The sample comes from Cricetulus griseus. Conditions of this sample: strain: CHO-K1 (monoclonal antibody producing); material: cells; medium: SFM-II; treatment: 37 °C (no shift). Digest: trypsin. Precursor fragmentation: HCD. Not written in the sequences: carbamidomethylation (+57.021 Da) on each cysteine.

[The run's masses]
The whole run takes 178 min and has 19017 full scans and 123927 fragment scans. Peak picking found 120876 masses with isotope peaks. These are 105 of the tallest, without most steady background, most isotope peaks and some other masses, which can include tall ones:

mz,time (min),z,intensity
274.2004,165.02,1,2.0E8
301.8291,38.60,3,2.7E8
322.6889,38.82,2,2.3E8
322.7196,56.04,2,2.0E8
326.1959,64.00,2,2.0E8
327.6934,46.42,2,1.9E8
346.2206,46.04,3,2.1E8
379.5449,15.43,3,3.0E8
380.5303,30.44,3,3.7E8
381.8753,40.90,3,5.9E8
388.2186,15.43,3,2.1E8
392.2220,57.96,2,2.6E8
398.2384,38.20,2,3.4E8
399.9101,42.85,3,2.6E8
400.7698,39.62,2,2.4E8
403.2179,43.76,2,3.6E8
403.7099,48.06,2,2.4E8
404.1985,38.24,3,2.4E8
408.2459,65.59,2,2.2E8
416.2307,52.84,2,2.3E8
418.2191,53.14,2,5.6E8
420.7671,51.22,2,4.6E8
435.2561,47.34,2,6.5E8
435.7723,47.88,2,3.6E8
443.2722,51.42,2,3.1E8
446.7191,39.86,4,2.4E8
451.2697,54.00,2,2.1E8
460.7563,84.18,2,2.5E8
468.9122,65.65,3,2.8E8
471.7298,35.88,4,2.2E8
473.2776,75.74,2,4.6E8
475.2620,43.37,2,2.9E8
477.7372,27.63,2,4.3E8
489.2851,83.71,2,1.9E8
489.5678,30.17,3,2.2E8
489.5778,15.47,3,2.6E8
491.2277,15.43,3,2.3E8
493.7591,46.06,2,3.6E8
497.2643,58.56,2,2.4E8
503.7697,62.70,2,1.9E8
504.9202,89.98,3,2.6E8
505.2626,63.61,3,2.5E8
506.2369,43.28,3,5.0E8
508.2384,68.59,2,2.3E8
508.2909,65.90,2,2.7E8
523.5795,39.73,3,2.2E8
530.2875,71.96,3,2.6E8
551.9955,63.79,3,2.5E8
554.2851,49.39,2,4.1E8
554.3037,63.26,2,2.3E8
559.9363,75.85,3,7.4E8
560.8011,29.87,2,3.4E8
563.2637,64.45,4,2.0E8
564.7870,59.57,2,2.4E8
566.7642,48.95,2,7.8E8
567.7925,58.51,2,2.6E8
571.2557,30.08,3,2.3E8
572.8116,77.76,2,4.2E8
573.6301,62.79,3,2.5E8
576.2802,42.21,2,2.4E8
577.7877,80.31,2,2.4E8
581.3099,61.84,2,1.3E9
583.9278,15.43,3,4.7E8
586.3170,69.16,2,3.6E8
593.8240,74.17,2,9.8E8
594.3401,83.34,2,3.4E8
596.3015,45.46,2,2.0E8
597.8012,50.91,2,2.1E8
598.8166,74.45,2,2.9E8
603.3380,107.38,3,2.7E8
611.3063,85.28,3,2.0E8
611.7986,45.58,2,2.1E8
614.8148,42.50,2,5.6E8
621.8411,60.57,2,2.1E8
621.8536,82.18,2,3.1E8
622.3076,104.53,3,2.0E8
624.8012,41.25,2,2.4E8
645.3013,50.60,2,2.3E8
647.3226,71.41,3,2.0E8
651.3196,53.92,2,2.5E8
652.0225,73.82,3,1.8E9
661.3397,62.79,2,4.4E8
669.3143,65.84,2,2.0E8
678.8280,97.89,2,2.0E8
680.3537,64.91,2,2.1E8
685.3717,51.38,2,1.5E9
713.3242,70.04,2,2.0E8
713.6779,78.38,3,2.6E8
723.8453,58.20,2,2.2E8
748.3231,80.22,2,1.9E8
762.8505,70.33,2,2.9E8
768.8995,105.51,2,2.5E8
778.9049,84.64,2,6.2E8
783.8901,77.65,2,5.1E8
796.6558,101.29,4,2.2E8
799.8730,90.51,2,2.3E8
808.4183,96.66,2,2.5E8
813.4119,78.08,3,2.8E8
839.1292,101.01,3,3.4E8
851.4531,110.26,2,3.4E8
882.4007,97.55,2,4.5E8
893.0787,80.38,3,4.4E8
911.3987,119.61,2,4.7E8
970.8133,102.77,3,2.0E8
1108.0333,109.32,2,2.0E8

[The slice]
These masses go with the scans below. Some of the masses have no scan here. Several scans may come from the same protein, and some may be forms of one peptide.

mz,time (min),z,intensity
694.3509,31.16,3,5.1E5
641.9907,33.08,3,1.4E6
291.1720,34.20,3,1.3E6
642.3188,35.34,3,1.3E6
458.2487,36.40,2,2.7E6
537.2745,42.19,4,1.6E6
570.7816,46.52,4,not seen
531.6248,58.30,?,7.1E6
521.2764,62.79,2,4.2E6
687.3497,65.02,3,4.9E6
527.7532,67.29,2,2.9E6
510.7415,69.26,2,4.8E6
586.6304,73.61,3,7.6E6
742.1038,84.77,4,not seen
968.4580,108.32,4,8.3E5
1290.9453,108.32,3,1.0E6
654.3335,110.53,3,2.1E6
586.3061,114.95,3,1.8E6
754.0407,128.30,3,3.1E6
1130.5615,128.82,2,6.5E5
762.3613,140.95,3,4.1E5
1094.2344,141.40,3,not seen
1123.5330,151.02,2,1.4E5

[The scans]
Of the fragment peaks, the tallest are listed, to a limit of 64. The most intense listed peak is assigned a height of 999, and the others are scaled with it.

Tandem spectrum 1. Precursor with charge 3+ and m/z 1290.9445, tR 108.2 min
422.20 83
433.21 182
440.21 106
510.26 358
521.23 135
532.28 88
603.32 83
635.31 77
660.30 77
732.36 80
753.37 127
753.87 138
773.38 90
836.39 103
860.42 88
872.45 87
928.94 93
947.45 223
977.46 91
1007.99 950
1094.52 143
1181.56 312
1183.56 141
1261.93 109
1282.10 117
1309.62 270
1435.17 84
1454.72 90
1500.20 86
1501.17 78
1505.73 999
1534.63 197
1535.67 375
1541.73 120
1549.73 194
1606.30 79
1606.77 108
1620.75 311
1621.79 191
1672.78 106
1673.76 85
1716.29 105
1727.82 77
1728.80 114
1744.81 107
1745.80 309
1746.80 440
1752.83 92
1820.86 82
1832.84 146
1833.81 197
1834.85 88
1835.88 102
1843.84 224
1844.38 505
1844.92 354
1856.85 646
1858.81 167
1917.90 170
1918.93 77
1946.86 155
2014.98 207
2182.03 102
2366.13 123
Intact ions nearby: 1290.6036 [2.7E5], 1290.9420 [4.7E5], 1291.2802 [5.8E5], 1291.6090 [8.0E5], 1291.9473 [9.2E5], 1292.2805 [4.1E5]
ID: SPPSAGYLVMVSHGASADEPPSLDPVQSFSQEAVNSGR (confidence 0.99)
From: Chondroitin sulfate proteoglycan 4 (Cspg4, A0A9J7JMH9)
Peak labels:
422.20 83 b5-H2O
433.21 182 y4
440.21 106 b5
510.26 358 PPSLD internal
521.23 135 ?
532.28 88 y5
603.32 83 y6
635.31 77 ?
660.30 77 b7
732.36 80 y7
753.37 127 y14^2+
753.87 138 y14^2+ 13C
773.38 90 b8
836.39 103 ?
860.42 88 y8
872.45 87 b9
928.94 93 b19^2+
947.45 223 y9
977.46 91 b20^2+
1007.99 950 y19^2+
1094.52 143 y10
1181.56 312 y11
1183.56 141 b24^2+
1261.93 109 y37^3+
1282.10 117 ?
1309.62 270 y12
1435.17 84 ?
1454.72 90 b15
1500.20 86 y29^2+
1501.17 78 ?
1505.73 999 y14
1534.63 197 ?
1535.67 375 ?
1541.73 120 b16
1549.73 194 y30^2+
1606.30 79 y31^2+
1606.77 108 ?
1620.75 311 y15
1621.79 191 ?
1672.78 106 ?
1673.76 85 ?
1716.29 105 y33^2+
1727.82 77 b18
1728.80 114 ?
1744.81 107 ?
1745.80 309 ?
1746.80 440 ?
1752.83 92 ?
1820.86 82 y17
1832.84 146 ?
1833.81 197 ?
1834.85 88 y36-H2O^2+
1835.88 102 ?
1843.84 224 y36^2+
1844.38 505 ?
1844.92 354 ?
1856.85 646 b19
1858.81 167 ?
1917.90 170 y18
1918.93 77 ?
1946.86 155 ?
2014.98 207 y19
2182.03 102 ?
2366.13 123 b24

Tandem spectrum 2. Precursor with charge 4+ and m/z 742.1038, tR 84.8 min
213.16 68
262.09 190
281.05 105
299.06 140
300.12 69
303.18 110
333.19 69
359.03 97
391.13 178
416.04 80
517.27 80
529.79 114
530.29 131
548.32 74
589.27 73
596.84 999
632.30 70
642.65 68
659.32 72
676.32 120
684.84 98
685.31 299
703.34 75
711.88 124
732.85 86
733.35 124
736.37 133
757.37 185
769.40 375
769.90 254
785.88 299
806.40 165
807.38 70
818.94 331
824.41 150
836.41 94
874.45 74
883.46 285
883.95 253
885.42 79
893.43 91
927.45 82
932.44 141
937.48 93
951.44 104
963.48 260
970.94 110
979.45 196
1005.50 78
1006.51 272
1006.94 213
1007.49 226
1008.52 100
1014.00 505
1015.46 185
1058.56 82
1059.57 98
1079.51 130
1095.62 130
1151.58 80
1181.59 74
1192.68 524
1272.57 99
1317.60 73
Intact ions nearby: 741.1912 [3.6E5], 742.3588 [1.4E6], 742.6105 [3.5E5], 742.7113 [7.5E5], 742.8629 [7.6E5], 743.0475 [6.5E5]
ID: APHNGFLSLAGDNTGPVTHFTQADVDAGR (confidence 0.90)
From: Chondroitin sulfate proteoglycan 4 (Cspg4, A0A9J7JMH9)
Peak labels:
213.16 68 ?
262.09 190 ?
281.05 105 ?
299.06 140 ?
300.12 69 ?
303.18 110 y3
333.19 69 ?
359.03 97 ?
391.13 178 ?
416.04 80 ?
517.27 80 y5
529.79 114 ?
530.29 131 ?
548.32 74 ?
589.27 73 ?
596.84 999 ?
632.30 70 y6
642.65 68 ?
659.32 72 y12^2+
676.32 120 ?
684.84 98 ?
685.31 299 ?
703.34 75 y7
711.88 124 ?
732.85 86 ?
733.35 124 ?
736.37 133 ?
757.37 185 y14^2+
769.40 375 ?
769.90 254 ?
785.88 299 y15^2+
806.40 165 b8-H2O
807.38 70 b8-NH3
818.94 331 ?
824.41 150 b8
836.41 94 y16^2+
874.45 74 ?
883.46 285 ?
883.95 253 ?
885.42 79 ?
893.43 91 y17^2+
927.45 82 ?
932.44 141 y9
937.48 93 b9
951.44 104 ?
963.48 260 ?
970.94 110 y19-NH3^2+
979.45 196 y19^2+
1005.50 78 ?
1006.51 272 ?
1006.94 213 ?
1007.49 226 ?
1008.52 100 b10
1014.00 505 ?
1015.46 185 ?
1058.56 82 ?
1059.57 98 ?
1079.51 130 y10
1095.62 130 ?
1151.58 80 ?
1181.59 74 ?
1192.68 524 ?
1272.57 99 ?
1317.60 73 y12

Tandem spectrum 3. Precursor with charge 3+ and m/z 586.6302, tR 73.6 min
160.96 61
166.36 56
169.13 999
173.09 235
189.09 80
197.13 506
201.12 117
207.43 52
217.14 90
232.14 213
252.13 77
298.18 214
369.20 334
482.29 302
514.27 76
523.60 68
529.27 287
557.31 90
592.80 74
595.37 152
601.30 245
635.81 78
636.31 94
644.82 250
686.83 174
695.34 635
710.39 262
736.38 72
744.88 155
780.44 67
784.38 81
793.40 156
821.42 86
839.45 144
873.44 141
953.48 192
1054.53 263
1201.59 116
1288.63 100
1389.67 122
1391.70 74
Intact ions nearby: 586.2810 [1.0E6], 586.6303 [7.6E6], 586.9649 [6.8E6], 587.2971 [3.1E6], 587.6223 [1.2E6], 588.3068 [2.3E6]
ID: ATPVTSFTNEDLLHGR (confidence 0.99)
From: Chondroitin sulfate proteoglycan 4 (Cspg4, A0A9J7JMH9)
Peak labels:
160.96 61 ?
166.36 56 ?
169.13 999 PV-CO internal
173.09 235 b2
189.09 80 TS internal
197.13 506 PV internal
201.12 117 VT internal
207.43 52 ?
217.14 90 ?
232.14 213 y2
252.13 77 b3-H2O
298.18 214 TPV internal
369.20 334 y3
482.29 302 y4
514.27 76 ?
523.60 68 ?
529.27 287 y14^3+
557.31 90 ?
592.80 74 ?
595.37 152 y5
601.30 245 y10^2+
635.81 78 y11-H2O^2+
636.31 94 y11-NH3^2+
644.82 250 y11^2+
686.83 174 y12-NH3^2+
695.34 635 y12^2+
710.39 262 y6
736.38 72 ?
744.88 155 y13^2+
780.44 67 ?
784.38 81 ?
793.40 156 y14^2+
821.42 86 y7-H2O
839.45 144 y7
873.44 141 ?
953.48 192 y8
1054.53 263 y9
1201.59 116 y10
1288.63 100 y11
1389.67 122 ?
1391.70 74 ?

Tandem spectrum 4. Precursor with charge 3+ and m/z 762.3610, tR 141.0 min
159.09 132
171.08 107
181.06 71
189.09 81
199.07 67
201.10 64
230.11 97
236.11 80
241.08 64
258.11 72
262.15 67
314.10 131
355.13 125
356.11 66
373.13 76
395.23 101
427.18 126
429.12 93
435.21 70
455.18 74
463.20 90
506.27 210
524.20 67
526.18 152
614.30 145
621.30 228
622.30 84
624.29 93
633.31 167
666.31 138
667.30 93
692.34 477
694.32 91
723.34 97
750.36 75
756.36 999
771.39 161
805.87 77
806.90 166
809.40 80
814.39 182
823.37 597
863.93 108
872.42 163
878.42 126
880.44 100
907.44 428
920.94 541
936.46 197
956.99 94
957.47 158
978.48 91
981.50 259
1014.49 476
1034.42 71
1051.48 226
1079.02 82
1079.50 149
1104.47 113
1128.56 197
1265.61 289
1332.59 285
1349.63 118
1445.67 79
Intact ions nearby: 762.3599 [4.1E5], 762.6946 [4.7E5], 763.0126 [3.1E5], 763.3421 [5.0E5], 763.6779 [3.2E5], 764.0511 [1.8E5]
ID: QEDVSVQLEALDIMADMLSR and a sodium ion in place of a proton (+21.982 Da), position not fixed by the fragments (confidence 0.90)
From: Cullin-associated NEDD8-dissociated protein 1 isoform X2 (Cand1, A0A9J7F529)
Peak labels:
159.09 132 ?
171.08 107 ?
181.06 71 ?
189.09 81 ?
199.07 67 ?
201.10 64 ?
230.11 97 a2
236.11 80 ?
241.08 64 b2-NH3
258.11 72 b2
262.15 67 y2
314.10 131 ?
355.13 125 b3-H2O
356.11 66 b3-NH3
373.13 76 b3
395.23 101 ?
427.18 126 ?
429.12 93 ?
435.21 70 ?
455.18 74 b4-NH3
463.20 90 ?
506.27 210 y4
524.20 67 ?
526.18 152 ?
614.30 145 ?
621.30 228 y5
622.30 84 ?
624.29 93 ?
633.31 167 ?
666.31 138 ?
667.30 93 ?
692.34 477 y6
694.32 91 ?
723.34 97 ?
750.36 75 y13^2+
756.36 999 precursor-H2O^3+
771.39 161 ?
805.87 77 y14-NH3^2+
806.90 166 ?
809.40 80 ?
814.39 182 y14^2+
823.37 597 y7
863.93 108 y15^2+
872.42 163 ?
878.42 126 ?
880.44 100 ?
907.44 428 y16^2+
920.94 541 ?
936.46 197 y8
956.99 94 y17^2+
957.47 158 ?
978.48 91 ?
981.50 259 ?
1014.49 476 y18^2+
1034.42 71 ?
1051.48 226 y9
1079.02 82 y19^2+
1079.50 149 ?
1104.47 113 b10-NH3
1128.56 197 ?
1265.61 289 ?
1332.59 285 b12-NH3
1349.63 118 b12
1445.67 79 b13-NH3

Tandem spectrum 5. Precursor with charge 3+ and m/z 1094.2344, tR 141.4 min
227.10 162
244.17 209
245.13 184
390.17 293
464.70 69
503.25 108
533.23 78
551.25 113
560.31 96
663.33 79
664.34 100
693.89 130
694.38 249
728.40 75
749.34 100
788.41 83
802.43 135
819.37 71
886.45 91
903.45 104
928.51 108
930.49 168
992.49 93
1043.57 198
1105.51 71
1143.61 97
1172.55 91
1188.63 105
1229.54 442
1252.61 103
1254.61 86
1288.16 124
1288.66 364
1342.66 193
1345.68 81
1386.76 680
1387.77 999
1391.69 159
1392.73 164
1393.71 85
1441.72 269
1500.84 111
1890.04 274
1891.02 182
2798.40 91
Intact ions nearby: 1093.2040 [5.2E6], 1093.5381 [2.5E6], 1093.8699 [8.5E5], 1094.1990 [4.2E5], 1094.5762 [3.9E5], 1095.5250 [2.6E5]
ID: SAASYALGSISVGN[Deamidated]LPEYLPFVLQEITSQPK (confidence 0.70) / SAASYALGSISVGNLPEYLPFVLQEITSQPK as its M+1 isotope (confidence 0.05)
From: Cullin-associated NEDD8-dissociated protein 1 isoform X2 (Cand1, A0A9J7F529), if the peptide is right
Peak labels for the leading candidate:
227.10 162 ?
244.17 209 y2
245.13 184 ?
390.17 293 PEY internal
464.70 69 ?
503.25 108 LPEY internal
533.23 78 b6-H2O
551.25 113 b6
560.31 96 y5
663.33 79 ?
664.34 100 b7
693.89 130 y12^2+
694.38 249 ?
728.40 75 ?
749.34 100 ?
788.41 83 ?
802.43 135 y7
819.37 71 ?
886.45 91 ?
903.45 104 b10-H2O
928.51 108 ?
930.49 168 y8
992.49 93 ?
1043.57 198 y9
1105.51 71 ?
1143.61 97 ?
1172.55 91 ?
1188.63 105 ?
1229.54 442 ?
1252.61 103 ?
1254.61 86 ?
1288.16 124 ?
1288.66 364 ?
1342.66 193 ?
1345.68 81 ?
1386.76 680 y12
1387.77 999 y12 13C
1391.69 159 ?
1392.73 164 b15
1393.71 85 ?
1441.72 269 ?
1500.84 111 ?
1890.04 274 ?
1891.02 182 ?
2798.40 91 ?

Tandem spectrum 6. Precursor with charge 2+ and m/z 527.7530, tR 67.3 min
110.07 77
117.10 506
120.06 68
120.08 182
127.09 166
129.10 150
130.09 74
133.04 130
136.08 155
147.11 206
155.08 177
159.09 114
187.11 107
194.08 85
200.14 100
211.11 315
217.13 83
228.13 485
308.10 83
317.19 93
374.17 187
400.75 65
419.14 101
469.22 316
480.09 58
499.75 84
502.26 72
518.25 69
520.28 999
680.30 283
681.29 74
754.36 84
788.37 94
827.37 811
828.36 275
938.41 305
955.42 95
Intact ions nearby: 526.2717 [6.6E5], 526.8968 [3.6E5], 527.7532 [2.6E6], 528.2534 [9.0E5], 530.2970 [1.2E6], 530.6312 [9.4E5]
ID: VQFCPFEK (confidence 0.99)
From: Large ribosomal subunit protein mL53 (Mrpl53, A0A3L7H729)
Peak labels:
110.07 77 ?
117.10 506 ?
120.06 68 ?
120.08 182 imm F
127.09 166 ?
129.10 150 y1-H2O
130.09 74 y1-NH3
133.04 130 imm C(cam)
136.08 155 ?
147.11 206 y1
155.08 177 ?
159.09 114 ?
187.11 107 ?
194.08 85 ?
200.14 100 a2
211.11 315 b2-NH3
217.13 83 ?
228.13 485 b2
308.10 83 FC internal
317.19 93 ?
374.17 187 PFE internal
400.75 65 ?
419.14 101 ?
469.22 316 y7-H2O^2+
480.09 58 ?
499.75 84 ?
502.26 72 y4-H2O
518.25 69 ?
520.28 999 y4
680.30 283 y5
681.29 74 ?
754.36 84 ?
788.37 94 ?
827.37 811 y6
828.36 275 ?
938.41 305 y7-NH3
955.42 95 y7

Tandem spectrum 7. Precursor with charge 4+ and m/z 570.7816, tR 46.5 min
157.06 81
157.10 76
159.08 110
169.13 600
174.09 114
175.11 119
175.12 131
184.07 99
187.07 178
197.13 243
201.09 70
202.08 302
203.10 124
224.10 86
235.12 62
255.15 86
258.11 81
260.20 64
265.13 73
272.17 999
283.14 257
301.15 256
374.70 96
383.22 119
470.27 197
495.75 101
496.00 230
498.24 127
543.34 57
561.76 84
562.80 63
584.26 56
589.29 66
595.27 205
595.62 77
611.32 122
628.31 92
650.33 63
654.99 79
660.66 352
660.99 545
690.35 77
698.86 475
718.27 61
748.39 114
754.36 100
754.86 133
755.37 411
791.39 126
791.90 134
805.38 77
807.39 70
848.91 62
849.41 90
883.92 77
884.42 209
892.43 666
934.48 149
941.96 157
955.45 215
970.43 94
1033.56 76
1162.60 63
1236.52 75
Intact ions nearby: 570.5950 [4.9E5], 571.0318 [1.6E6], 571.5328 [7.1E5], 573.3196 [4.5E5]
ID: NSVPVSDGQPHEVSVHIDAHR (confidence 0.99)
From: Chondroitin sulfate proteoglycan 4 (Cspg4, A0A9J7JMH9)
Peak labels:
157.06 81 ?
157.10 76 ?
159.08 110 DA-CO internal
169.13 600 VP-CO internal
174.09 114 a2
175.11 119 ?
175.12 131 y1
184.07 99 b2-H2O
187.07 178 DA internal
197.13 243 VP internal
201.09 70 ?
202.08 302 b2
203.10 124 ?
224.10 86 ?
235.12 62 PH internal
255.15 86 ?
258.11 81 ?
260.20 64 ?
265.13 73 ?
272.17 999 ?
283.14 257 b3-H2O
301.15 256 b3
374.70 96 y6^2+
383.22 119 y3
470.27 197 ?
495.75 101 y18^4+
496.00 230 y18^4+ 13C
498.24 127 y4
543.34 57 ?
561.76 84 ?
562.80 63 ?
584.26 56 ?
589.29 66 ?
595.27 205 ?
595.62 77 ?
611.32 122 y5
628.31 92 y17^3+
650.33 63 y11^2+
654.99 79 ?
660.66 352 y18^3+
660.99 545 y18^3+ 13C
690.35 77 y12-NH3^2+
698.86 475 y12^2+
718.27 61 ?
748.39 114 y6
754.36 100 y13-NH3^2+
754.86 133 ?
755.37 411 ?
791.39 126 y14^2+
791.90 134 y14^2+ 13C
805.38 77 ?
807.39 70 ?
848.91 62 y15^2+
849.41 90 y15^2+ 13C
883.92 77 y16-NH3^2+
884.42 209 b9
892.43 666 y16^2+
934.48 149 y8
941.96 157 y17^2+
955.45 215 ?
970.43 94 ?
1033.56 76 y9
1162.60 63 y10
1236.52 75 ?

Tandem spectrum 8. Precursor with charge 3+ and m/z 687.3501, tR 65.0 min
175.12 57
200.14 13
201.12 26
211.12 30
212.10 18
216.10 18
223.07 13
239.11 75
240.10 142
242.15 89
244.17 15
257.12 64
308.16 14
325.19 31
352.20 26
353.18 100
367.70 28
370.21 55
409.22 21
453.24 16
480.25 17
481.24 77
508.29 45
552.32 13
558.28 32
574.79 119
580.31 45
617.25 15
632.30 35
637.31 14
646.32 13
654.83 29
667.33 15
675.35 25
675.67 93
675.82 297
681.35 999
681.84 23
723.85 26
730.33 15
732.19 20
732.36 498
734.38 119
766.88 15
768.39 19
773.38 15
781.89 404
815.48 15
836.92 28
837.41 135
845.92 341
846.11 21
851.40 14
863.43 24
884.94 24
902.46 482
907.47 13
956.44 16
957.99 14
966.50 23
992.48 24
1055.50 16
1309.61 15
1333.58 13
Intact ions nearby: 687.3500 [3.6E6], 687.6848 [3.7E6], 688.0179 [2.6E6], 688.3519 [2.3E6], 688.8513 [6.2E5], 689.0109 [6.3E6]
ID: QQLQVISDREEPEVAYR (confidence 0.99)
From: Chondroitin sulfate proteoglycan 4 (Cspg4, A0A9J7JMH9)
Peak labels:
175.12 57 y1
200.14 13 ?
201.12 26 IS internal
211.12 30 ?
212.10 18 ?
216.10 18 ?
223.07 13 ?
239.11 75 b2-H2O
240.10 142 b2-NH3
242.15 89 QL internal
244.17 15 ?
257.12 64 b2
308.16 14 ?
325.19 31 ?
352.20 26 b3-H2O
353.18 100 b3-NH3
367.70 28 y6^2+
370.21 55 b3
409.22 21 y3
453.24 16 ?
480.25 17 b4-H2O
481.24 77 b4-NH3
508.29 45 y4
552.32 13 ?
558.28 32 ?
574.79 119 y9^2+
580.31 45 b5-NH3
617.25 15 ?
632.30 35 y10^2+
637.31 14 ?
646.32 13 ?
654.83 29 b11-H2O^2+
667.33 15 ?
675.35 25 ?
675.67 93 ?
675.82 297 y11^2+
681.35 999 precursor-H2O^3+
681.84 23 ?
723.85 26 y12-NH3^2+
730.33 15 ?
732.19 20 ?
732.36 498 y12^2+
734.38 119 y6
766.88 15 ?
768.39 19 ?
773.38 15 y13-NH3^2+
781.89 404 y13^2+
815.48 15 ?
836.92 28 y14-H2O^2+
837.41 135 y14-NH3^2+
845.92 341 y14^2+
846.11 21 ?
851.40 14 ?
863.43 24 y7
884.94 24 ?
902.46 482 y15^2+
907.47 13 ?
956.44 16 ?
957.99 14 y16-NH3^2+
966.50 23 y16^2+
992.48 24 y8
1055.50 16 ?
1309.61 15 ?
1333.58 13 ?

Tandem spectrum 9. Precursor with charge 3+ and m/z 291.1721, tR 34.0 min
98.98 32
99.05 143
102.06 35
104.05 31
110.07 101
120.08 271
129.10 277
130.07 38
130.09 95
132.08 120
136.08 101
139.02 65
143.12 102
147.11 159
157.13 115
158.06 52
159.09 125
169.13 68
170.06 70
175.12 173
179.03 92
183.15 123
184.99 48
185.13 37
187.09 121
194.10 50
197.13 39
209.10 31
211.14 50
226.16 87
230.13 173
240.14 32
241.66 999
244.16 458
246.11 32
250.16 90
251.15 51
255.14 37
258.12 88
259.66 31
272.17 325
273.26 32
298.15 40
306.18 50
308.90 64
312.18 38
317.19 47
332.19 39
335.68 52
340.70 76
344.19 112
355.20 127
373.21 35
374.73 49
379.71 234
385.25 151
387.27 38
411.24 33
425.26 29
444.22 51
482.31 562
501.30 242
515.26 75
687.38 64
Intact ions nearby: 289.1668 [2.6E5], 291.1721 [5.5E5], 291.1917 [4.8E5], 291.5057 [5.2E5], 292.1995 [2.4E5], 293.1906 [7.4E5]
ID: LAWKEPK (confidence 0.99)
From: Chondroitin sulfate proteoglycan 4 (Cspg4, A0A9J7JMH9)
Peak labels:
98.98 32 ?
99.05 143 ?
102.06 35 imm E
104.05 31 ?
110.07 101 ?
120.08 271 ?
129.10 277 y1-H2O
130.07 38 ?
130.09 95 y1-NH3
132.08 120 ?
136.08 101 ?
139.02 65 ?
143.12 102 ?
147.11 159 y1
157.13 115 a2
158.06 52 ?
159.09 125 imm W
169.13 68 ?
170.06 70 ?
175.12 173 ?
179.03 92 ?
183.15 123 ?
184.99 48 ?
185.13 37 b2
187.09 121 ?
194.10 50 ?
197.13 39 ?
209.10 31 ?
211.14 50 ?
226.16 87 y2-H2O
230.13 173 ?
240.14 32 ?
241.66 999 ?
244.16 458 y2
246.11 32 ?
250.16 90 b4^2+
251.15 51 y4^2+
255.14 37 ?
258.12 88 ?
259.66 31 ?
272.17 325 ?
273.26 32 ?
298.15 40 ?
306.18 50 ?
308.90 64 ?
312.18 38 ?
317.19 47 ?
332.19 39 ?
335.68 52 y5-NH3^2+
340.70 76 ?
344.19 112 y5^2+
355.20 127 y3-H2O
373.21 35 y3
374.73 49 ?
379.71 234 y6^2+
385.25 151 ?
387.27 38 ?
411.24 33 ?
425.26 29 ?
444.22 51 WKE internal
482.31 562 ?
501.30 242 y4
515.26 75 AWKE internal
687.38 64 y5

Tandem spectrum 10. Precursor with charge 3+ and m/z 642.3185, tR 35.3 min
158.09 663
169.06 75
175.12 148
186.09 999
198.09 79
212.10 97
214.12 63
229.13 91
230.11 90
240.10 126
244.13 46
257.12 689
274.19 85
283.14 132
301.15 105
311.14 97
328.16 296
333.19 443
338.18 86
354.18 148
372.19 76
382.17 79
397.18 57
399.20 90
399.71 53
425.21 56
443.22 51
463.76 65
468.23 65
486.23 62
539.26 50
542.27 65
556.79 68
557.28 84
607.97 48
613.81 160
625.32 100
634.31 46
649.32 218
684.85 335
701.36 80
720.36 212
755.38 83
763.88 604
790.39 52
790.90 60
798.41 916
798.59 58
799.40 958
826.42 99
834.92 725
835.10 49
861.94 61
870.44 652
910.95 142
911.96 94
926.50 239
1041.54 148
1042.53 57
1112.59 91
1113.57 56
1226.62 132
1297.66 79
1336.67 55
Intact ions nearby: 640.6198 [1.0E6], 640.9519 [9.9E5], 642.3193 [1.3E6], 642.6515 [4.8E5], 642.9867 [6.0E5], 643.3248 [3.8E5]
ID: NAAAASAAANADKPGPVN[Deamidated]GTR (confidence 0.98)
From: Large ribosomal subunit protein mL53 (Mrpl53, A0A3L7H729)
Peak labels:
158.09 663 a2
169.06 75 b2-NH3
175.12 148 y1
186.09 999 b2
198.09 79 ?
212.10 97 AAS-H2O internal
214.12 63 AAA internal
229.13 91 a3
230.11 90 AAS internal
240.10 126 b3-NH3
244.13 46 DK internal
257.12 689 b3
274.19 85 ?
283.14 132 ?
301.15 105 AAAS internal
311.14 97 b4-NH3
328.16 296 b4
333.19 443 y3
338.18 86 ?
354.18 148 ?
372.19 76 ?
382.17 79 b5-NH3
397.18 57 ?
399.20 90 b5
399.71 53 y8^2+
425.21 56 ?
443.22 51 ?
463.76 65 y9^2+
468.23 65 b6-H2O
486.23 62 b6
539.26 50 b7-H2O
542.27 65 ?
556.79 68 y11^2+
557.28 84 b7
607.97 48 ?
613.81 160 y12^2+
625.32 100 ?
634.31 46 ?
649.32 218 y13^2+
684.85 335 y14^2+
701.36 80 y7
720.36 212 y15^2+
755.38 83 y16-NH3^2+
763.88 604 y16^2+
790.39 52 y17-H2O^2+
790.90 60 y17-NH3^2+
798.41 916 y8
798.59 58 ?
799.40 958 y17^2+
826.42 99 y18-NH3^2+
834.92 725 y18^2+
835.10 49 ?
861.94 61 y19-NH3^2+
870.44 652 y19^2+
910.95 142 ?
911.96 94 ?
926.50 239 y9
1041.54 148 y10
1042.53 57 ?
1112.59 91 y11
1113.57 56 ?
1226.62 132 y12
1297.66 79 y13
1336.67 55 ?

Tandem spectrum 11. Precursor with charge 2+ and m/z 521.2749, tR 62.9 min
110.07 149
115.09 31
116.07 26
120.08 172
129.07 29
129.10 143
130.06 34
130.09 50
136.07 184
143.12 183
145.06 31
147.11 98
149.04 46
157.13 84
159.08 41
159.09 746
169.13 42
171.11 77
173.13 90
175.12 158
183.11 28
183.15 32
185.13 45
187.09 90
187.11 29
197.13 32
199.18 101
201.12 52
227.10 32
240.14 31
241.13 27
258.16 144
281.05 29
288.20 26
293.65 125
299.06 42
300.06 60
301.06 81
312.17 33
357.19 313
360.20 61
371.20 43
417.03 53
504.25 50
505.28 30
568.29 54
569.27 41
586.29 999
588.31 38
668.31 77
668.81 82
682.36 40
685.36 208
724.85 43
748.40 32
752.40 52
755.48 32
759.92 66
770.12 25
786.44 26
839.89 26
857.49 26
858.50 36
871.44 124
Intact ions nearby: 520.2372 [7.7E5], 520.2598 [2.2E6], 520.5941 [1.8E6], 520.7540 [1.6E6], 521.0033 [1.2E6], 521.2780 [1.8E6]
ID: GLWVPEGQR (confidence 0.99)
From: Chondroitin sulfate proteoglycan 4 (Cspg4, A0A9J7JMH9)
Peak labels:
110.07 149 ?
115.09 31 ?
116.07 26 ?
120.08 172 ?
129.07 29 ?
129.10 143 ?
130.06 34 ?
130.09 50 ?
136.07 184 ?
143.12 183 a2
145.06 31 ?
147.11 98 ?
149.04 46 ?
157.13 84 ?
159.08 41 ?
159.09 746 imm W
169.13 42 VP-CO internal
171.11 77 b2
173.13 90 ?
175.12 158 y1
183.11 28 ?
183.15 32 ?
185.13 45 ?
187.09 90 ?
187.11 29 ?
197.13 32 VP internal
199.18 101 ?
201.12 52 ?
227.10 32 PE internal
240.14 31 ?
241.13 27 ?
258.16 144 ?
281.05 29 ?
288.20 26 ?
293.65 125 y5^2+
299.06 42 ?
300.06 60 ?
301.06 81 ?
312.17 33 ?
357.19 313 b3
360.20 61 y3
371.20 43 ?
417.03 53 ?
504.25 50 ?
505.28 30 ?
568.29 54 y5-H2O
569.27 41 y5-NH3
586.29 999 y5
588.31 38 ?
668.31 77 ?
668.81 82 ?
682.36 40 b6
685.36 208 y6
724.85 43 ?
748.40 32 ?
752.40 52 ?
755.48 32 ?
759.92 66 ?
770.12 25 ?
786.44 26 ?
839.89 26 ?
857.49 26 ?
858.50 36 ?
871.44 124 y7

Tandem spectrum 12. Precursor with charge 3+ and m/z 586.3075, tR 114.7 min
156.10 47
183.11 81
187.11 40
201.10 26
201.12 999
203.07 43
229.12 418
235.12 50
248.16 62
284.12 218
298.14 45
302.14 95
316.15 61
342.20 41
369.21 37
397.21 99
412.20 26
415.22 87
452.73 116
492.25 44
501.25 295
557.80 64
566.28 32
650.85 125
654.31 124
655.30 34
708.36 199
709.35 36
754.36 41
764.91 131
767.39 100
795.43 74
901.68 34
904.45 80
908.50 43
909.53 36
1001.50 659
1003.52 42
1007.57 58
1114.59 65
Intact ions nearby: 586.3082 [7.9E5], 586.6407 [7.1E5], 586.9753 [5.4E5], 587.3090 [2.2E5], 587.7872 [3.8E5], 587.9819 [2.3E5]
ID: DLLDSVLPHLYNETK (confidence 0.99)
From: Cullin-associated NEDD8-dissociated protein 1 isoform X2 (Cand1, A0A9J7F529)
Peak labels:
156.10 47 ?
183.11 81 ?
187.11 40 SV internal
201.10 26 ?
201.12 999 a2
203.07 43 DS internal
229.12 418 b2
235.12 50 PH internal
248.16 62 y2
284.12 218 DSV-H2O internal
298.14 45 LDS-H2O internal
302.14 95 DSV internal
316.15 61 LDS internal
342.20 41 b3
369.21 37 ?
397.21 99 ?
412.20 26 ?
415.22 87 LDSV internal
452.73 116 y7^2+
492.25 44 y8-H2O^2+
501.25 295 y8^2+
557.80 64 y9^2+
566.28 32 ?
650.85 125 y11^2+
654.31 124 y5
655.30 34 ?
708.36 199 y12^2+
709.35 36 ?
754.36 41 PHLYNE internal
764.91 131 y13^2+
767.39 100 y6
795.43 74 ?
901.68 34 ?
904.45 80 y7
908.50 43 ?
909.53 36 ?
1001.50 659 y8
1003.52 42 ?
1007.57 58 ?
1114.59 65 y9

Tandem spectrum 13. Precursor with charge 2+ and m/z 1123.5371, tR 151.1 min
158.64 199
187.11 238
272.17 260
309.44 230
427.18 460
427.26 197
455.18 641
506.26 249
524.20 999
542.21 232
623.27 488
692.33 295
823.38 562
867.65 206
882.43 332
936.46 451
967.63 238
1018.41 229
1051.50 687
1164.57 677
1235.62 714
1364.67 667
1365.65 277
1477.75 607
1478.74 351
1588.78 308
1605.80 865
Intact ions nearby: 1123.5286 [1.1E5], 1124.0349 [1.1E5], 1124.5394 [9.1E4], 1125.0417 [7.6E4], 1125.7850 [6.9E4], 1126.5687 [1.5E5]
Against scan 4, this peptide measures about 39.00 Da lighter. Shared peaks include that scan's y6, y7, y8 and y9.
ID: [Gln->pyro-Glu]-QEDVSVQLEALDIMADMLSR (confidence 0.99)
From: Cullin-associated NEDD8-dissociated protein 1 isoform X2 (Cand1, A0A9J7F529)
Peak labels:
158.64 199 ?
187.11 238 VS internal
272.17 260 ?
309.44 230 ?
427.18 460 a4
427.26 197 LEAL internal
455.18 641 b4
506.26 249 ?
524.20 999 b5-H2O
542.21 232 b5
623.27 488 b6-H2O
692.33 295 y6
823.38 562 y7
867.65 206 ?
882.43 332 b8
936.46 451 y8
967.63 238 ?
1018.41 229 ?
1051.50 687 y9
1164.57 677 y10
1235.62 714 y11
1364.67 667 y12
1365.65 277 ?
1477.75 607 y13
1478.74 351 ?
1588.78 308 y14-NH3
1605.80 865 y14

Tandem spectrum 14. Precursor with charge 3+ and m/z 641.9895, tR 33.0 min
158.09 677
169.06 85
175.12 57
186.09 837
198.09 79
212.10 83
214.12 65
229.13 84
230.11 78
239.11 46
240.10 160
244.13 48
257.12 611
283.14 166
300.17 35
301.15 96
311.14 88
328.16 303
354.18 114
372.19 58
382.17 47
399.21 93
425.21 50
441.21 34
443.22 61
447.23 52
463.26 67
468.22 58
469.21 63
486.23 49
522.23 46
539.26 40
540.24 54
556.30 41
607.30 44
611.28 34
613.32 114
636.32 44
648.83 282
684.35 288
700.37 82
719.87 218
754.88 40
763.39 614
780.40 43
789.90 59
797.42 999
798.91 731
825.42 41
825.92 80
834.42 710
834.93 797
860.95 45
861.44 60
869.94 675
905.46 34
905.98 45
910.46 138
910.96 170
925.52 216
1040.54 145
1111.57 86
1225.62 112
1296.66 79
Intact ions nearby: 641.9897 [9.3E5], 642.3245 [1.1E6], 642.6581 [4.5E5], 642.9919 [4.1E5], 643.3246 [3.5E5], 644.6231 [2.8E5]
Relative to scan 10, the neutral mass is about 0.99 Da lighter. Recurring here: that scan's b2, b3, b4, b6 and y1. Shifted by that mass, divided by the ion's charge: that scan's y7 to 700.37, y8 to 797.42, y9 to 925.52, y9^2+ to 463.26, y10 to 1040.54.
ID: NAAAASAAANADKPGPVNGTR (confidence 0.99)
From: Large ribosomal subunit protein mL53 (Mrpl53, A0A3L7H729)
Peak labels:
158.09 677 a2
169.06 85 b2-NH3
175.12 57 y1
186.09 837 b2
198.09 79 ?
212.10 83 AAS-H2O internal
214.12 65 VN internal
229.13 84 a3
230.11 78 AAS internal
239.11 46 b3-H2O
240.10 160 b3-NH3
244.13 48 DK internal
257.12 611 b3
283.14 166 ?
300.17 35 a4
301.15 96 AAAS internal
311.14 88 b4-NH3
328.16 303 b4
354.18 114 ?
372.19 58 VNGT internal
382.17 47 b5-NH3
399.21 93 ?
425.21 50 ?
441.21 34 ?
443.22 61 ?
447.23 52 y4
463.26 67 y9^2+
468.22 58 b6-H2O
469.21 63 b6-NH3
486.23 49 b6
522.23 46 ?
539.26 40 b7-H2O
540.24 54 b7-NH3
556.30 41 y11^2+
607.30 44 ?
611.28 34 b8-NH3
613.32 114 y12^2+
636.32 44 ?
648.83 282 y13^2+
684.35 288 y14^2+
700.37 82 y7
719.87 218 y15^2+
754.88 40 y16-NH3^2+
763.39 614 y16^2+
780.40 43 y8-NH3
789.90 59 y17-H2O^2+
797.42 999 y8
798.91 731 y17^2+
825.42 41 y18-H2O^2+
825.92 80 y18-NH3^2+
834.42 710 y18^2+
834.93 797 y18^2+ 13C
860.95 45 ?
861.44 60 y19-NH3^2+
869.94 675 y19^2+
905.46 34 y20^2+
905.98 45 ?
910.46 138 ?
910.96 170 ?
925.52 216 y9
1040.54 145 y10
1111.57 86 ?
1225.62 112 y12
1296.66 79 y13

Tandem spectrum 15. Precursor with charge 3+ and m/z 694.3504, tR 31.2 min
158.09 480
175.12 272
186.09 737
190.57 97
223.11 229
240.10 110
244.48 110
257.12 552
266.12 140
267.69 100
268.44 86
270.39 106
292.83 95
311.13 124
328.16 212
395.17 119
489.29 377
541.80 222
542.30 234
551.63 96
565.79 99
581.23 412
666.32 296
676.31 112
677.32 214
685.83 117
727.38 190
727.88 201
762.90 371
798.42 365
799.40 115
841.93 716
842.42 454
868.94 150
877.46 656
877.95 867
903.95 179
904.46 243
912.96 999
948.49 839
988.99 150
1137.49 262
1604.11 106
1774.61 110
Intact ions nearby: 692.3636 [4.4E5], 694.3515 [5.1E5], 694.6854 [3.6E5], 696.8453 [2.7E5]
Compared with scan 10, the neutral mass is about 156.10 Da heavier. Shared peaks include scan 10's b2, b3, b4 and y1. Shifted by that mass, divided by the ion's charge: scan 10's y3 to 489.29 (y4 here), y9^2+ to 541.80 (y10^2+ here), y13^2+ to 727.38 (y14^2+ here), y14^2+ to 762.90 (y15^2+ here), y15^2+ to 798.42 (y16^2+ here).
ID: NAAAASAAANADKPGPVN[Deamidated]GTRR (confidence 0.90)
From: Large ribosomal subunit protein mL53 (Mrpl53, A0A3L7H729)
Peak labels:
158.09 480 a2
175.12 272 y1
186.09 737 b2
190.57 97 ?
223.11 229 ?
240.10 110 b3-NH3
244.48 110 ?
257.12 552 b3
266.12 140 ?
267.69 100 ?
268.44 86 ?
270.39 106 ?
292.83 95 ?
311.13 124 b4-NH3
328.16 212 b4
395.17 119 ?
489.29 377 y4
541.80 222 y10^2+
542.30 234 y10^2+ 13C
551.63 96 ?
565.79 99 ?
581.23 412 ?
666.32 296 ?
676.31 112 ?
677.32 214 ?
685.83 117 ?
727.38 190 y14^2+
727.88 201 y14^2+ 13C
762.90 371 y15^2+
798.42 365 y16^2+
799.40 115 ?
841.93 716 y17^2+
842.42 454 ?
868.94 150 y18-NH3^2+
877.46 656 y18^2+
877.95 867 y18^2+ 13C
903.95 179 y19-H2O^2+
904.46 243 y19-NH3^2+
912.96 999 y19^2+
948.49 839 y20^2+
988.99 150 ?
1137.49 262 ?
1604.11 106 ?
1774.61 110 ?

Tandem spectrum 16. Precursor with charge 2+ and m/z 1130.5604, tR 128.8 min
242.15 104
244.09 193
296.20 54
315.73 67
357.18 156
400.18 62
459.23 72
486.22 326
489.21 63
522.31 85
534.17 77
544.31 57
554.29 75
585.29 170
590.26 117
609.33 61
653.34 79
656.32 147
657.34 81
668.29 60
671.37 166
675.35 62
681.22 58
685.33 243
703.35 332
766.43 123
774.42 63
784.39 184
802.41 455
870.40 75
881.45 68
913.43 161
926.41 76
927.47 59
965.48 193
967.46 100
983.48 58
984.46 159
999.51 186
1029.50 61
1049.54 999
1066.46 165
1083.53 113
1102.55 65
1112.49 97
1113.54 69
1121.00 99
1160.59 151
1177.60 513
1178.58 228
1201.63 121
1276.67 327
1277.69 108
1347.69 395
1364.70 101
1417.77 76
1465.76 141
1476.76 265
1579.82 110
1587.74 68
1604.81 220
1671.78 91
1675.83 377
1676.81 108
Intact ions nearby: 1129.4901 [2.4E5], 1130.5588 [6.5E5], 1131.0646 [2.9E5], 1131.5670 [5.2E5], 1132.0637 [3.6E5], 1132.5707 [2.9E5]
ID: DQLEVAQEAVQPADIMFSLR (confidence 0.99)
From: Chondroitin sulfate proteoglycan 4 (Cspg4, A0A9J7JMH9)
Peak labels:
242.15 104 QL internal
244.09 193 b2
296.20 54 ?
315.73 67 ?
357.18 156 b3
400.18 62 AQEA internal
459.23 72 ?
486.22 326 b4
489.21 63 ?
522.31 85 y4
534.17 77 ?
544.31 57 ?
554.29 75 ?
585.29 170 b5
590.26 117 ?
609.33 61 ?
653.34 79 y5
656.32 147 b6
657.34 81 ?
668.29 60 ?
671.37 166 ?
675.35 62 ?
681.22 58 ?
685.33 243 ?
703.35 332 ?
766.43 123 y6
774.42 63 ?
784.39 184 b7
802.41 455 ?
870.40 75 ?
881.45 68 y7
913.43 161 b8
926.41 76 ?
927.47 59 ?
965.48 193 ?
967.46 100 ?
983.48 58 ?
984.46 159 b9
999.51 186 ?
1029.50 61 ?
1049.54 999 y9
1066.46 165 ?
1083.53 113 b10
1102.55 65 ?
1112.49 97 ?
1113.54 69 ?
1121.00 99 ?
1160.59 151 y10-NH3
1177.60 513 y10
1178.58 228 ?
1201.63 121 ?
1276.67 327 y11
1277.69 108 ?
1347.69 395 y12
1364.70 101 ?
1417.77 76 ?
1465.76 141 ?
1476.76 265 y13
1579.82 110 ?
1587.74 68 ?
1604.81 220 y14
1671.78 91 ?
1675.83 377 y15
1676.81 108 ?

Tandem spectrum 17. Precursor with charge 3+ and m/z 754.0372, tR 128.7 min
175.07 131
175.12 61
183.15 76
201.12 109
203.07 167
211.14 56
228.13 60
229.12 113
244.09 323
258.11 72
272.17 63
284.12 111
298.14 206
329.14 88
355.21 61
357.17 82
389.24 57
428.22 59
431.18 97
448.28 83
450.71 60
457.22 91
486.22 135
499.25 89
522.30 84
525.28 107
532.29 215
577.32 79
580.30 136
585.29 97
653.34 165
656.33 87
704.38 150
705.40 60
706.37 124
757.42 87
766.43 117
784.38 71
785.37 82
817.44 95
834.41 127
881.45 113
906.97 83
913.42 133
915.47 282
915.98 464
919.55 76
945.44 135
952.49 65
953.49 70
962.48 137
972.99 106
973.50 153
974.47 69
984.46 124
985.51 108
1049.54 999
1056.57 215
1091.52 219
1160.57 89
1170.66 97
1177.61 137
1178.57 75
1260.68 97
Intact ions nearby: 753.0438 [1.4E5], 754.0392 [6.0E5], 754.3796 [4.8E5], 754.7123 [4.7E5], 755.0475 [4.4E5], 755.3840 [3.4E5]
The same neutral mass as scan 16, at another charge and at about the same time. Recurring here: that scan's b8, b9, y4, y5, y6, y7, y9 and y10.
ID: DQLEVAQEAVQPADIMFSLR (confidence 0.90)
From: Chondroitin sulfate proteoglycan 4 (Cspg4, A0A9J7JMH9)
Peak labels:
175.07 131 ?
175.12 61 y1
183.15 76 ?
201.12 109 ?
203.07 167 ?
211.14 56 ?
228.13 60 ?
229.12 113 ?
244.09 323 b2
258.11 72 ?
272.17 63 ?
284.12 111 PAD internal
298.14 206 ?
329.14 88 AQE internal
355.21 61 ?
357.17 82 b3
389.24 57 ?
428.22 59 EVAQ internal
431.18 97 ?
448.28 83 ?
450.71 60 ?
457.22 91 ?
486.22 135 b4
499.25 89 ?
522.30 84 y4
525.28 107 y9^2+
532.29 215 ?
577.32 79 ?
580.30 136 y10-H2O^2+
585.29 97 b5
653.34 165 y5
656.33 87 b6
704.38 150 ?
705.40 60 ?
706.37 124 ?
757.42 87 ?
766.43 117 y6
784.38 71 b7
785.37 82 ?
817.44 95 ?
834.41 127 ?
881.45 113 y7
906.97 83 ?
913.42 133 b8
915.47 282 ?
915.98 464 ?
919.55 76 ?
945.44 135 ?
952.49 65 y8
953.49 70 y8 13C
962.48 137 ?
972.99 106 ?
973.50 153 ?
974.47 69 ?
984.46 124 b9
985.51 108 ?
1049.54 999 y9
1056.57 215 ?
1091.52 219 ?
1160.57 89 y10-NH3
1170.66 97 ?
1177.61 137 y10
1178.57 75 ?
1260.68 97 ?

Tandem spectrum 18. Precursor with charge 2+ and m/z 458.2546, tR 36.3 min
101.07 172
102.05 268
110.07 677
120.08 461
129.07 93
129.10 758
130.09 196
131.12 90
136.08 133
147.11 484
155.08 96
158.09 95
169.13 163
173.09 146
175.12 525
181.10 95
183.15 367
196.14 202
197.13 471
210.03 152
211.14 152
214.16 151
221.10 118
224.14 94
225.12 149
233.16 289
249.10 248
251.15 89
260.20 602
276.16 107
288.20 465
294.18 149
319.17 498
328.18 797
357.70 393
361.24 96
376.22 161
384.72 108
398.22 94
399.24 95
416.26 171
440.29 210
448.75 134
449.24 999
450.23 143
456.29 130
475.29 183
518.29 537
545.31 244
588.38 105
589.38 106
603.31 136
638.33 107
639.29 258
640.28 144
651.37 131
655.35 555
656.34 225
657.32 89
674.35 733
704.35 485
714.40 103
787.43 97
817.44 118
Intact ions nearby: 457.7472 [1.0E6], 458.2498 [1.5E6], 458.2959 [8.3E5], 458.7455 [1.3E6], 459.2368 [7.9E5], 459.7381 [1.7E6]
ID: QLDREVR (confidence 0.60) / FLHTEIR (confidence 0.20)
The fragments do not clearly separate these candidates.
From: Ciliary rootlet coiled-coil protein 2 (Crocc2, A0A9J7FAR6), if the peptide is right
Peak labels for the leading candidate:
101.07 172 a1
102.05 268 imm E
110.07 677 ?
120.08 461 ?
129.07 93 ?
129.10 758 ?
130.09 196 ?
131.12 90 ?
136.08 133 ?
147.11 484 ?
155.08 96 ?
158.09 95 y1-NH3
169.13 163 ?
173.09 146 ?
175.12 525 y1
181.10 95 ?
183.15 367 ?
196.14 202 ?
197.13 471 ?
210.03 152 ?
211.14 152 ?
214.16 151 a2
221.10 118 ?
224.14 94 b2-H2O
225.12 149 b2-NH3
233.16 289 ?
249.10 248 ?
251.15 89 ?
260.20 602 ?
276.16 107 ?
288.20 465 ?
294.18 149 ?
319.17 498 ?
328.18 797 ?
357.70 393 ?
361.24 96 ?
376.22 161 ?
384.72 108 ?
398.22 94 ?
399.24 95 ?
416.26 171 ?
440.29 210 ?
448.75 134 ?
449.24 999 precursor-H2O^2+
450.23 143 ?
456.29 130 ?
475.29 183 ?
518.29 537 ?
545.31 244 ?
588.38 105 ?
589.38 106 ?
603.31 136 ?
638.33 107 ?
639.29 258 ?
640.28 144 ?
651.37 131 ?
655.35 555 ?
656.34 225 y5-H2O
657.32 89 y5-NH3
674.35 733 y5
704.35 485 ?
714.40 103 ?
787.43 97 y6
817.44 118 ?

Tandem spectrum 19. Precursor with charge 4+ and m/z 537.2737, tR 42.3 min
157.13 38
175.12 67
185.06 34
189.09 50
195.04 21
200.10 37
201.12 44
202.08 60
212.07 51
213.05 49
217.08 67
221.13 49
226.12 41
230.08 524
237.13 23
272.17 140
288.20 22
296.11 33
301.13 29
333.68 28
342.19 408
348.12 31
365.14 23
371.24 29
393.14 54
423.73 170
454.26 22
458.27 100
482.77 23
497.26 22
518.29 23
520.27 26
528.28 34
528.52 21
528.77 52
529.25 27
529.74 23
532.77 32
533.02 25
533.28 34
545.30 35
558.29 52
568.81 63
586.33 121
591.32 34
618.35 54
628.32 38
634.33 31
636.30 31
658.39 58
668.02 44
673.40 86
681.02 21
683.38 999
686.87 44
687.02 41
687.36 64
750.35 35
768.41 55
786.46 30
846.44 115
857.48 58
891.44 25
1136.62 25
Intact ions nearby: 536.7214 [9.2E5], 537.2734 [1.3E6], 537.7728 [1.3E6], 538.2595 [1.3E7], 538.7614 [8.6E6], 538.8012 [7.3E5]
ID: SGTEVHYHVTAGPHSGQLLR (confidence 0.99)
From: Chondroitin sulfate proteoglycan 4 (Cspg4, A0A9J7JMH9)
Peak labels:
157.13 38 ?
175.12 67 y1
185.06 34 ?
189.09 50 ?
195.04 21 ?
200.10 37 ?
201.12 44 ?
202.08 60 ?
212.07 51 ?
213.05 49 ?
217.08 67 ?
221.13 49 ?
226.12 41 ?
230.08 524 ?
237.13 23 ?
272.17 140 ?
288.20 22 y2
296.11 33 ?
301.13 29 ?
333.68 28 ?
342.19 408 ?
348.12 31 ?
365.14 23 ?
371.24 29 ?
393.14 54 ?
423.73 170 ?
454.26 22 y8^2+
458.27 100 ?
482.77 23 y9^2+
497.26 22 ?
518.29 23 y10^2+
520.27 26 ?
528.28 34 ?
528.52 21 ?
528.77 52 ?
529.25 27 ?
529.74 23 ?
532.77 32 precursor-H2O^4+
533.02 25 precursor-NH3^4+
533.28 34 precursor-NH3^4+ 13C
545.30 35 ?
558.29 52 y15^3+
568.81 63 y11^2+
586.33 121 ?
591.32 34 y16^3+
618.35 54 y12^2+
628.32 38 ?
634.33 31 y17^3+
636.30 31 ?
658.39 58 ?
668.02 44 y18^3+
673.40 86 y6
681.02 21 ?
683.38 999 ?
686.87 44 y13^2+
687.02 41 y19^3+
687.36 64 ?
750.35 35 ?
768.41 55 y14^2+
786.46 30 ?
846.44 115 ?
857.48 58 ?
891.44 25 ?
1136.62 25 y11
Probable second peptide in the scan: DNYPQSVPR [z=2] - 230.08 b2; 272.17 y2; 371.24 y3; 393.14 b3; 458.27 y4; 586.33 y5; 683.38 y6; 846.44 y7

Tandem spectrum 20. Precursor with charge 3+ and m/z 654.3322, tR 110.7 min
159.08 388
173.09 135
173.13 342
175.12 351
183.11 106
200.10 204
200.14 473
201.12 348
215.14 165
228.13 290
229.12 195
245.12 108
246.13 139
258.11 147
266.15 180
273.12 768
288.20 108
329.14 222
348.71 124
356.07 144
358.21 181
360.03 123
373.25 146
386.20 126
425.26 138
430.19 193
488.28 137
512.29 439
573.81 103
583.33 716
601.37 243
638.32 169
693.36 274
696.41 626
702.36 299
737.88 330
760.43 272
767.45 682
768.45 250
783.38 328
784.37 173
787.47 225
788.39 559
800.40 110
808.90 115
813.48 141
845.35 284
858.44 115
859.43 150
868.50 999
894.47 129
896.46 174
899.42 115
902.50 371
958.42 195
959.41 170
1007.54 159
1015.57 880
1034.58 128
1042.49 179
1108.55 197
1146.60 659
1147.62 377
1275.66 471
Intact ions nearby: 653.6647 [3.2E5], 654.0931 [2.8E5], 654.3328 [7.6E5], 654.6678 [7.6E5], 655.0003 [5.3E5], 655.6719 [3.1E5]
ID: SANLTAQEMFTALASHIR (confidence 0.99)
From: Large ribosomal subunit protein mL53 (Mrpl53, A0A3L7H729)
Peak labels:
159.08 388 b2
173.09 135 TA internal
173.13 342 ?
175.12 351 y1
183.11 106 ?
200.10 204 AQ internal
200.14 473 NL-CO internal
201.12 348 ?
215.14 165 LT internal
228.13 290 NL internal
229.12 195 ?
245.12 108 a3
246.13 139 ?
258.11 147 QE internal
266.15 180 ?
273.12 768 b3
288.20 108 y2
329.14 222 AQE internal
348.71 124 y6^2+
356.07 144 ?
358.21 181 a4
360.03 123 ?
373.25 146 ?
386.20 126 b4
425.26 138 y3
430.19 193 TAQE internal
488.28 137 ?
512.29 439 y4
573.81 103 y10^2+
583.33 716 y5
601.37 243 ?
638.32 169 y11^2+
693.36 274 y12-H2O^2+
696.41 626 y6
702.36 299 y12^2+
737.88 330 y13^2+
760.43 272 ?
767.45 682 y7
768.45 250 ?
783.38 328 ?
784.37 173 ?
787.47 225 ?
788.39 559 y14^2+
800.40 110 ?
808.90 115 ?
813.48 141 ?
845.35 284 ?
858.44 115 ?
859.43 150 ?
868.50 999 y8
894.47 129 ?
896.46 174 ?
899.42 115 ?
902.50 371 ?
958.42 195 ?
959.41 170 ?
1007.54 159 ?
1015.57 880 y9
1034.58 128 ?
1042.49 179 ?
1108.55 197 ?
1146.60 659 y10
1147.62 377 ?
1275.66 471 y11

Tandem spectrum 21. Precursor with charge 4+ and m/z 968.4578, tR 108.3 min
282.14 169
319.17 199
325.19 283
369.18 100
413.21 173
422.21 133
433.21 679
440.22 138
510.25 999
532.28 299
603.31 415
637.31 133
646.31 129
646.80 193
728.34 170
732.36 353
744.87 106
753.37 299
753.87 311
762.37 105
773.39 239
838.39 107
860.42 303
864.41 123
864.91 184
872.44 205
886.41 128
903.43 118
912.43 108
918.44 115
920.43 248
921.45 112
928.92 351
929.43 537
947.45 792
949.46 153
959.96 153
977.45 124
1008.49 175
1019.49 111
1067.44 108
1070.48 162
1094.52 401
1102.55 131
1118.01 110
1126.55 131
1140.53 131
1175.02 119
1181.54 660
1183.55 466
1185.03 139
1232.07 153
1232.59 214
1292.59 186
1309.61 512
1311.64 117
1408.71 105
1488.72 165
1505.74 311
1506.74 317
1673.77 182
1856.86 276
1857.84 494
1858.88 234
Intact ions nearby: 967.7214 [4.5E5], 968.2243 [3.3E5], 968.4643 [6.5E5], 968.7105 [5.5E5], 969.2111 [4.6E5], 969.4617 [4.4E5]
Same neutral mass as scan 1, in a different charge state and at about the same time. Shared peaks include that scan's y7, y8, y9, y10, y11, y12, y14 and y14^2+.
ID: SPPSAGYLVMVSHGASADEPPSLDPVQSFSQEAVNSGR (confidence 0.99)
From: Chondroitin sulfate proteoglycan 4 (Cspg4, A0A9J7JMH9)
Peak labels:
282.14 169 b3
319.17 199 y3
325.19 283 PVQ internal
369.18 100 b4
413.21 173 ?
422.21 133 b5-H2O
433.21 679 y4
440.22 138 b5
510.25 999 PPSLD internal
532.28 299 y5
603.31 415 y6
637.31 133 ?
646.31 129 y12-H2O^2+
646.80 193 y12-NH3^2+
728.34 170 ?
732.36 353 y7
744.87 106 ?
753.37 299 y14^2+
753.87 311 y14^2+ 13C
762.37 105 b16-H2O^2+
773.39 239 b8
838.39 107 ?
860.42 303 y8
864.41 123 b18^2+
864.91 184 b18^2+ 13C
872.44 205 b9
886.41 128 ?
903.43 118 ?
912.43 108 ?
918.44 115 ?
920.43 248 ?
921.45 112 ?
928.92 351 b19^2+
929.43 537 y9-H2O
947.45 792 y9
949.46 153 ?
959.96 153 ?
977.45 124 b20^2+
1008.49 175 ?
1019.49 111 ?
1067.44 108 ?
1070.48 162 ?
1094.52 401 y10
1102.55 131 b11
1118.01 110 ?
1126.55 131 ?
1140.53 131 ?
1175.02 119 ?
1181.54 660 y11
1183.55 466 b24^2+
1185.03 139 ?
1232.07 153 b25^2+
1232.59 214 ?
1292.59 186 y12-NH3
1309.61 512 y12
1311.64 117 ?
1408.71 105 y13
1488.72 165 y14-NH3
1505.74 311 y14
1506.74 317 y14 13C
1673.77 182 ?
1856.86 276 b19
1857.84 494 ?
1858.88 234 ?

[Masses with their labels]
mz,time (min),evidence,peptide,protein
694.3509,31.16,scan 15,NAAAASAAANADKPGPVN[Deamidated]GTRR,Mrpl53
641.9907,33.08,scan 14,NAAAASAAANADKPGPVNGTR,Mrpl53
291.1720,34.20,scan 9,LAWKEPK,Cspg4
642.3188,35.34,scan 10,NAAAASAAANADKPGPVN[Deamidated]GTR,Mrpl53
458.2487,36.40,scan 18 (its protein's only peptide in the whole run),QLDREVR (uncertain),"Crocc2, if the peptide is right (rests on one peptide)"
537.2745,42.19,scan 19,SGTEVHYHVTAGPHSGQLLR,Cspg4
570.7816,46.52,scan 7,NSVPVSDGQPHEVSVHIDAHR,Cspg4
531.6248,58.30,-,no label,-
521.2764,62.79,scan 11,GLWVPEGQR,Cspg4
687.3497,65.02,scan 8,QQLQVISDREEPEVAYR,Cspg4
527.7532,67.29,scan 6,VQFCPFEK,Mrpl53
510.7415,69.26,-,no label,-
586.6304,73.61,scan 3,ATPVTSFTNEDLLHGR,Cspg4
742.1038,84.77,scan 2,APHNGFLSLAGDNTGPVTHFTQADVDAGR,Cspg4
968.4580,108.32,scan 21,SPPSAGYLVMVSHGASADEPPSLDPVQSFSQEAVNSGR,Cspg4
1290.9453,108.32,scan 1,SPPSAGYLVMVSHGASADEPPSLDPVQSFSQEAVNSGR,Cspg4
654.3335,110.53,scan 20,SANLTAQEMFTALASHIR,Mrpl53
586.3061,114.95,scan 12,DLLDSVLPHLYNETK,Cand1
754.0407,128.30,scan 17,DQLEVAQEAVQPADIMFSLR,Cspg4
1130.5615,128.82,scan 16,DQLEVAQEAVQPADIMFSLR,Cspg4
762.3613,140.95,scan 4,"QEDVSVQLEALDIMADMLSR, carrying a sodium ion in place of a proton (+21.982 Da) at an undetermined site",Cand1
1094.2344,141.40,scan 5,SAASYALGSISVGN[Deamidated]LPEYLPFVLQEITSQPK (uncertain),"Cand1, if the peptide is right"
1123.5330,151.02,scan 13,[Gln->pyro-Glu]-QEDVSVQLEALDIMADMLSR,Cand1

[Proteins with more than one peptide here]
- Scans 1, 2, 3, 7, 8, 9, 11, 16, 17, 19 and 21: 9 peptides of Chondroitin sulfate proteoglycan 4 (Cspg4, A0A9J7JMH9). These scans cover residues 275-295, 946-952, 955-970, 1161-1180, 1261-1318, 1713-1721, 1876-1904 and 1965-1981 of its 2323 residues.
- Scans 4, 12 and 13: 2 peptides of Cullin-associated NEDD8-dissociated protein 1 isoform X2 (Cand1, A0A9J7F529). These scans cover residues 145-164 and 1043-1057 of its 1230 residues. Scan 5 may belong here too.
- Scans 6, 10, 14, 15 and 20: 4 peptides of Large ribosomal subunit protein mL53 (Mrpl53, A0A3L7H729). These scans cover residues 18-25, 78-95 and 98-119 of its 119 residues.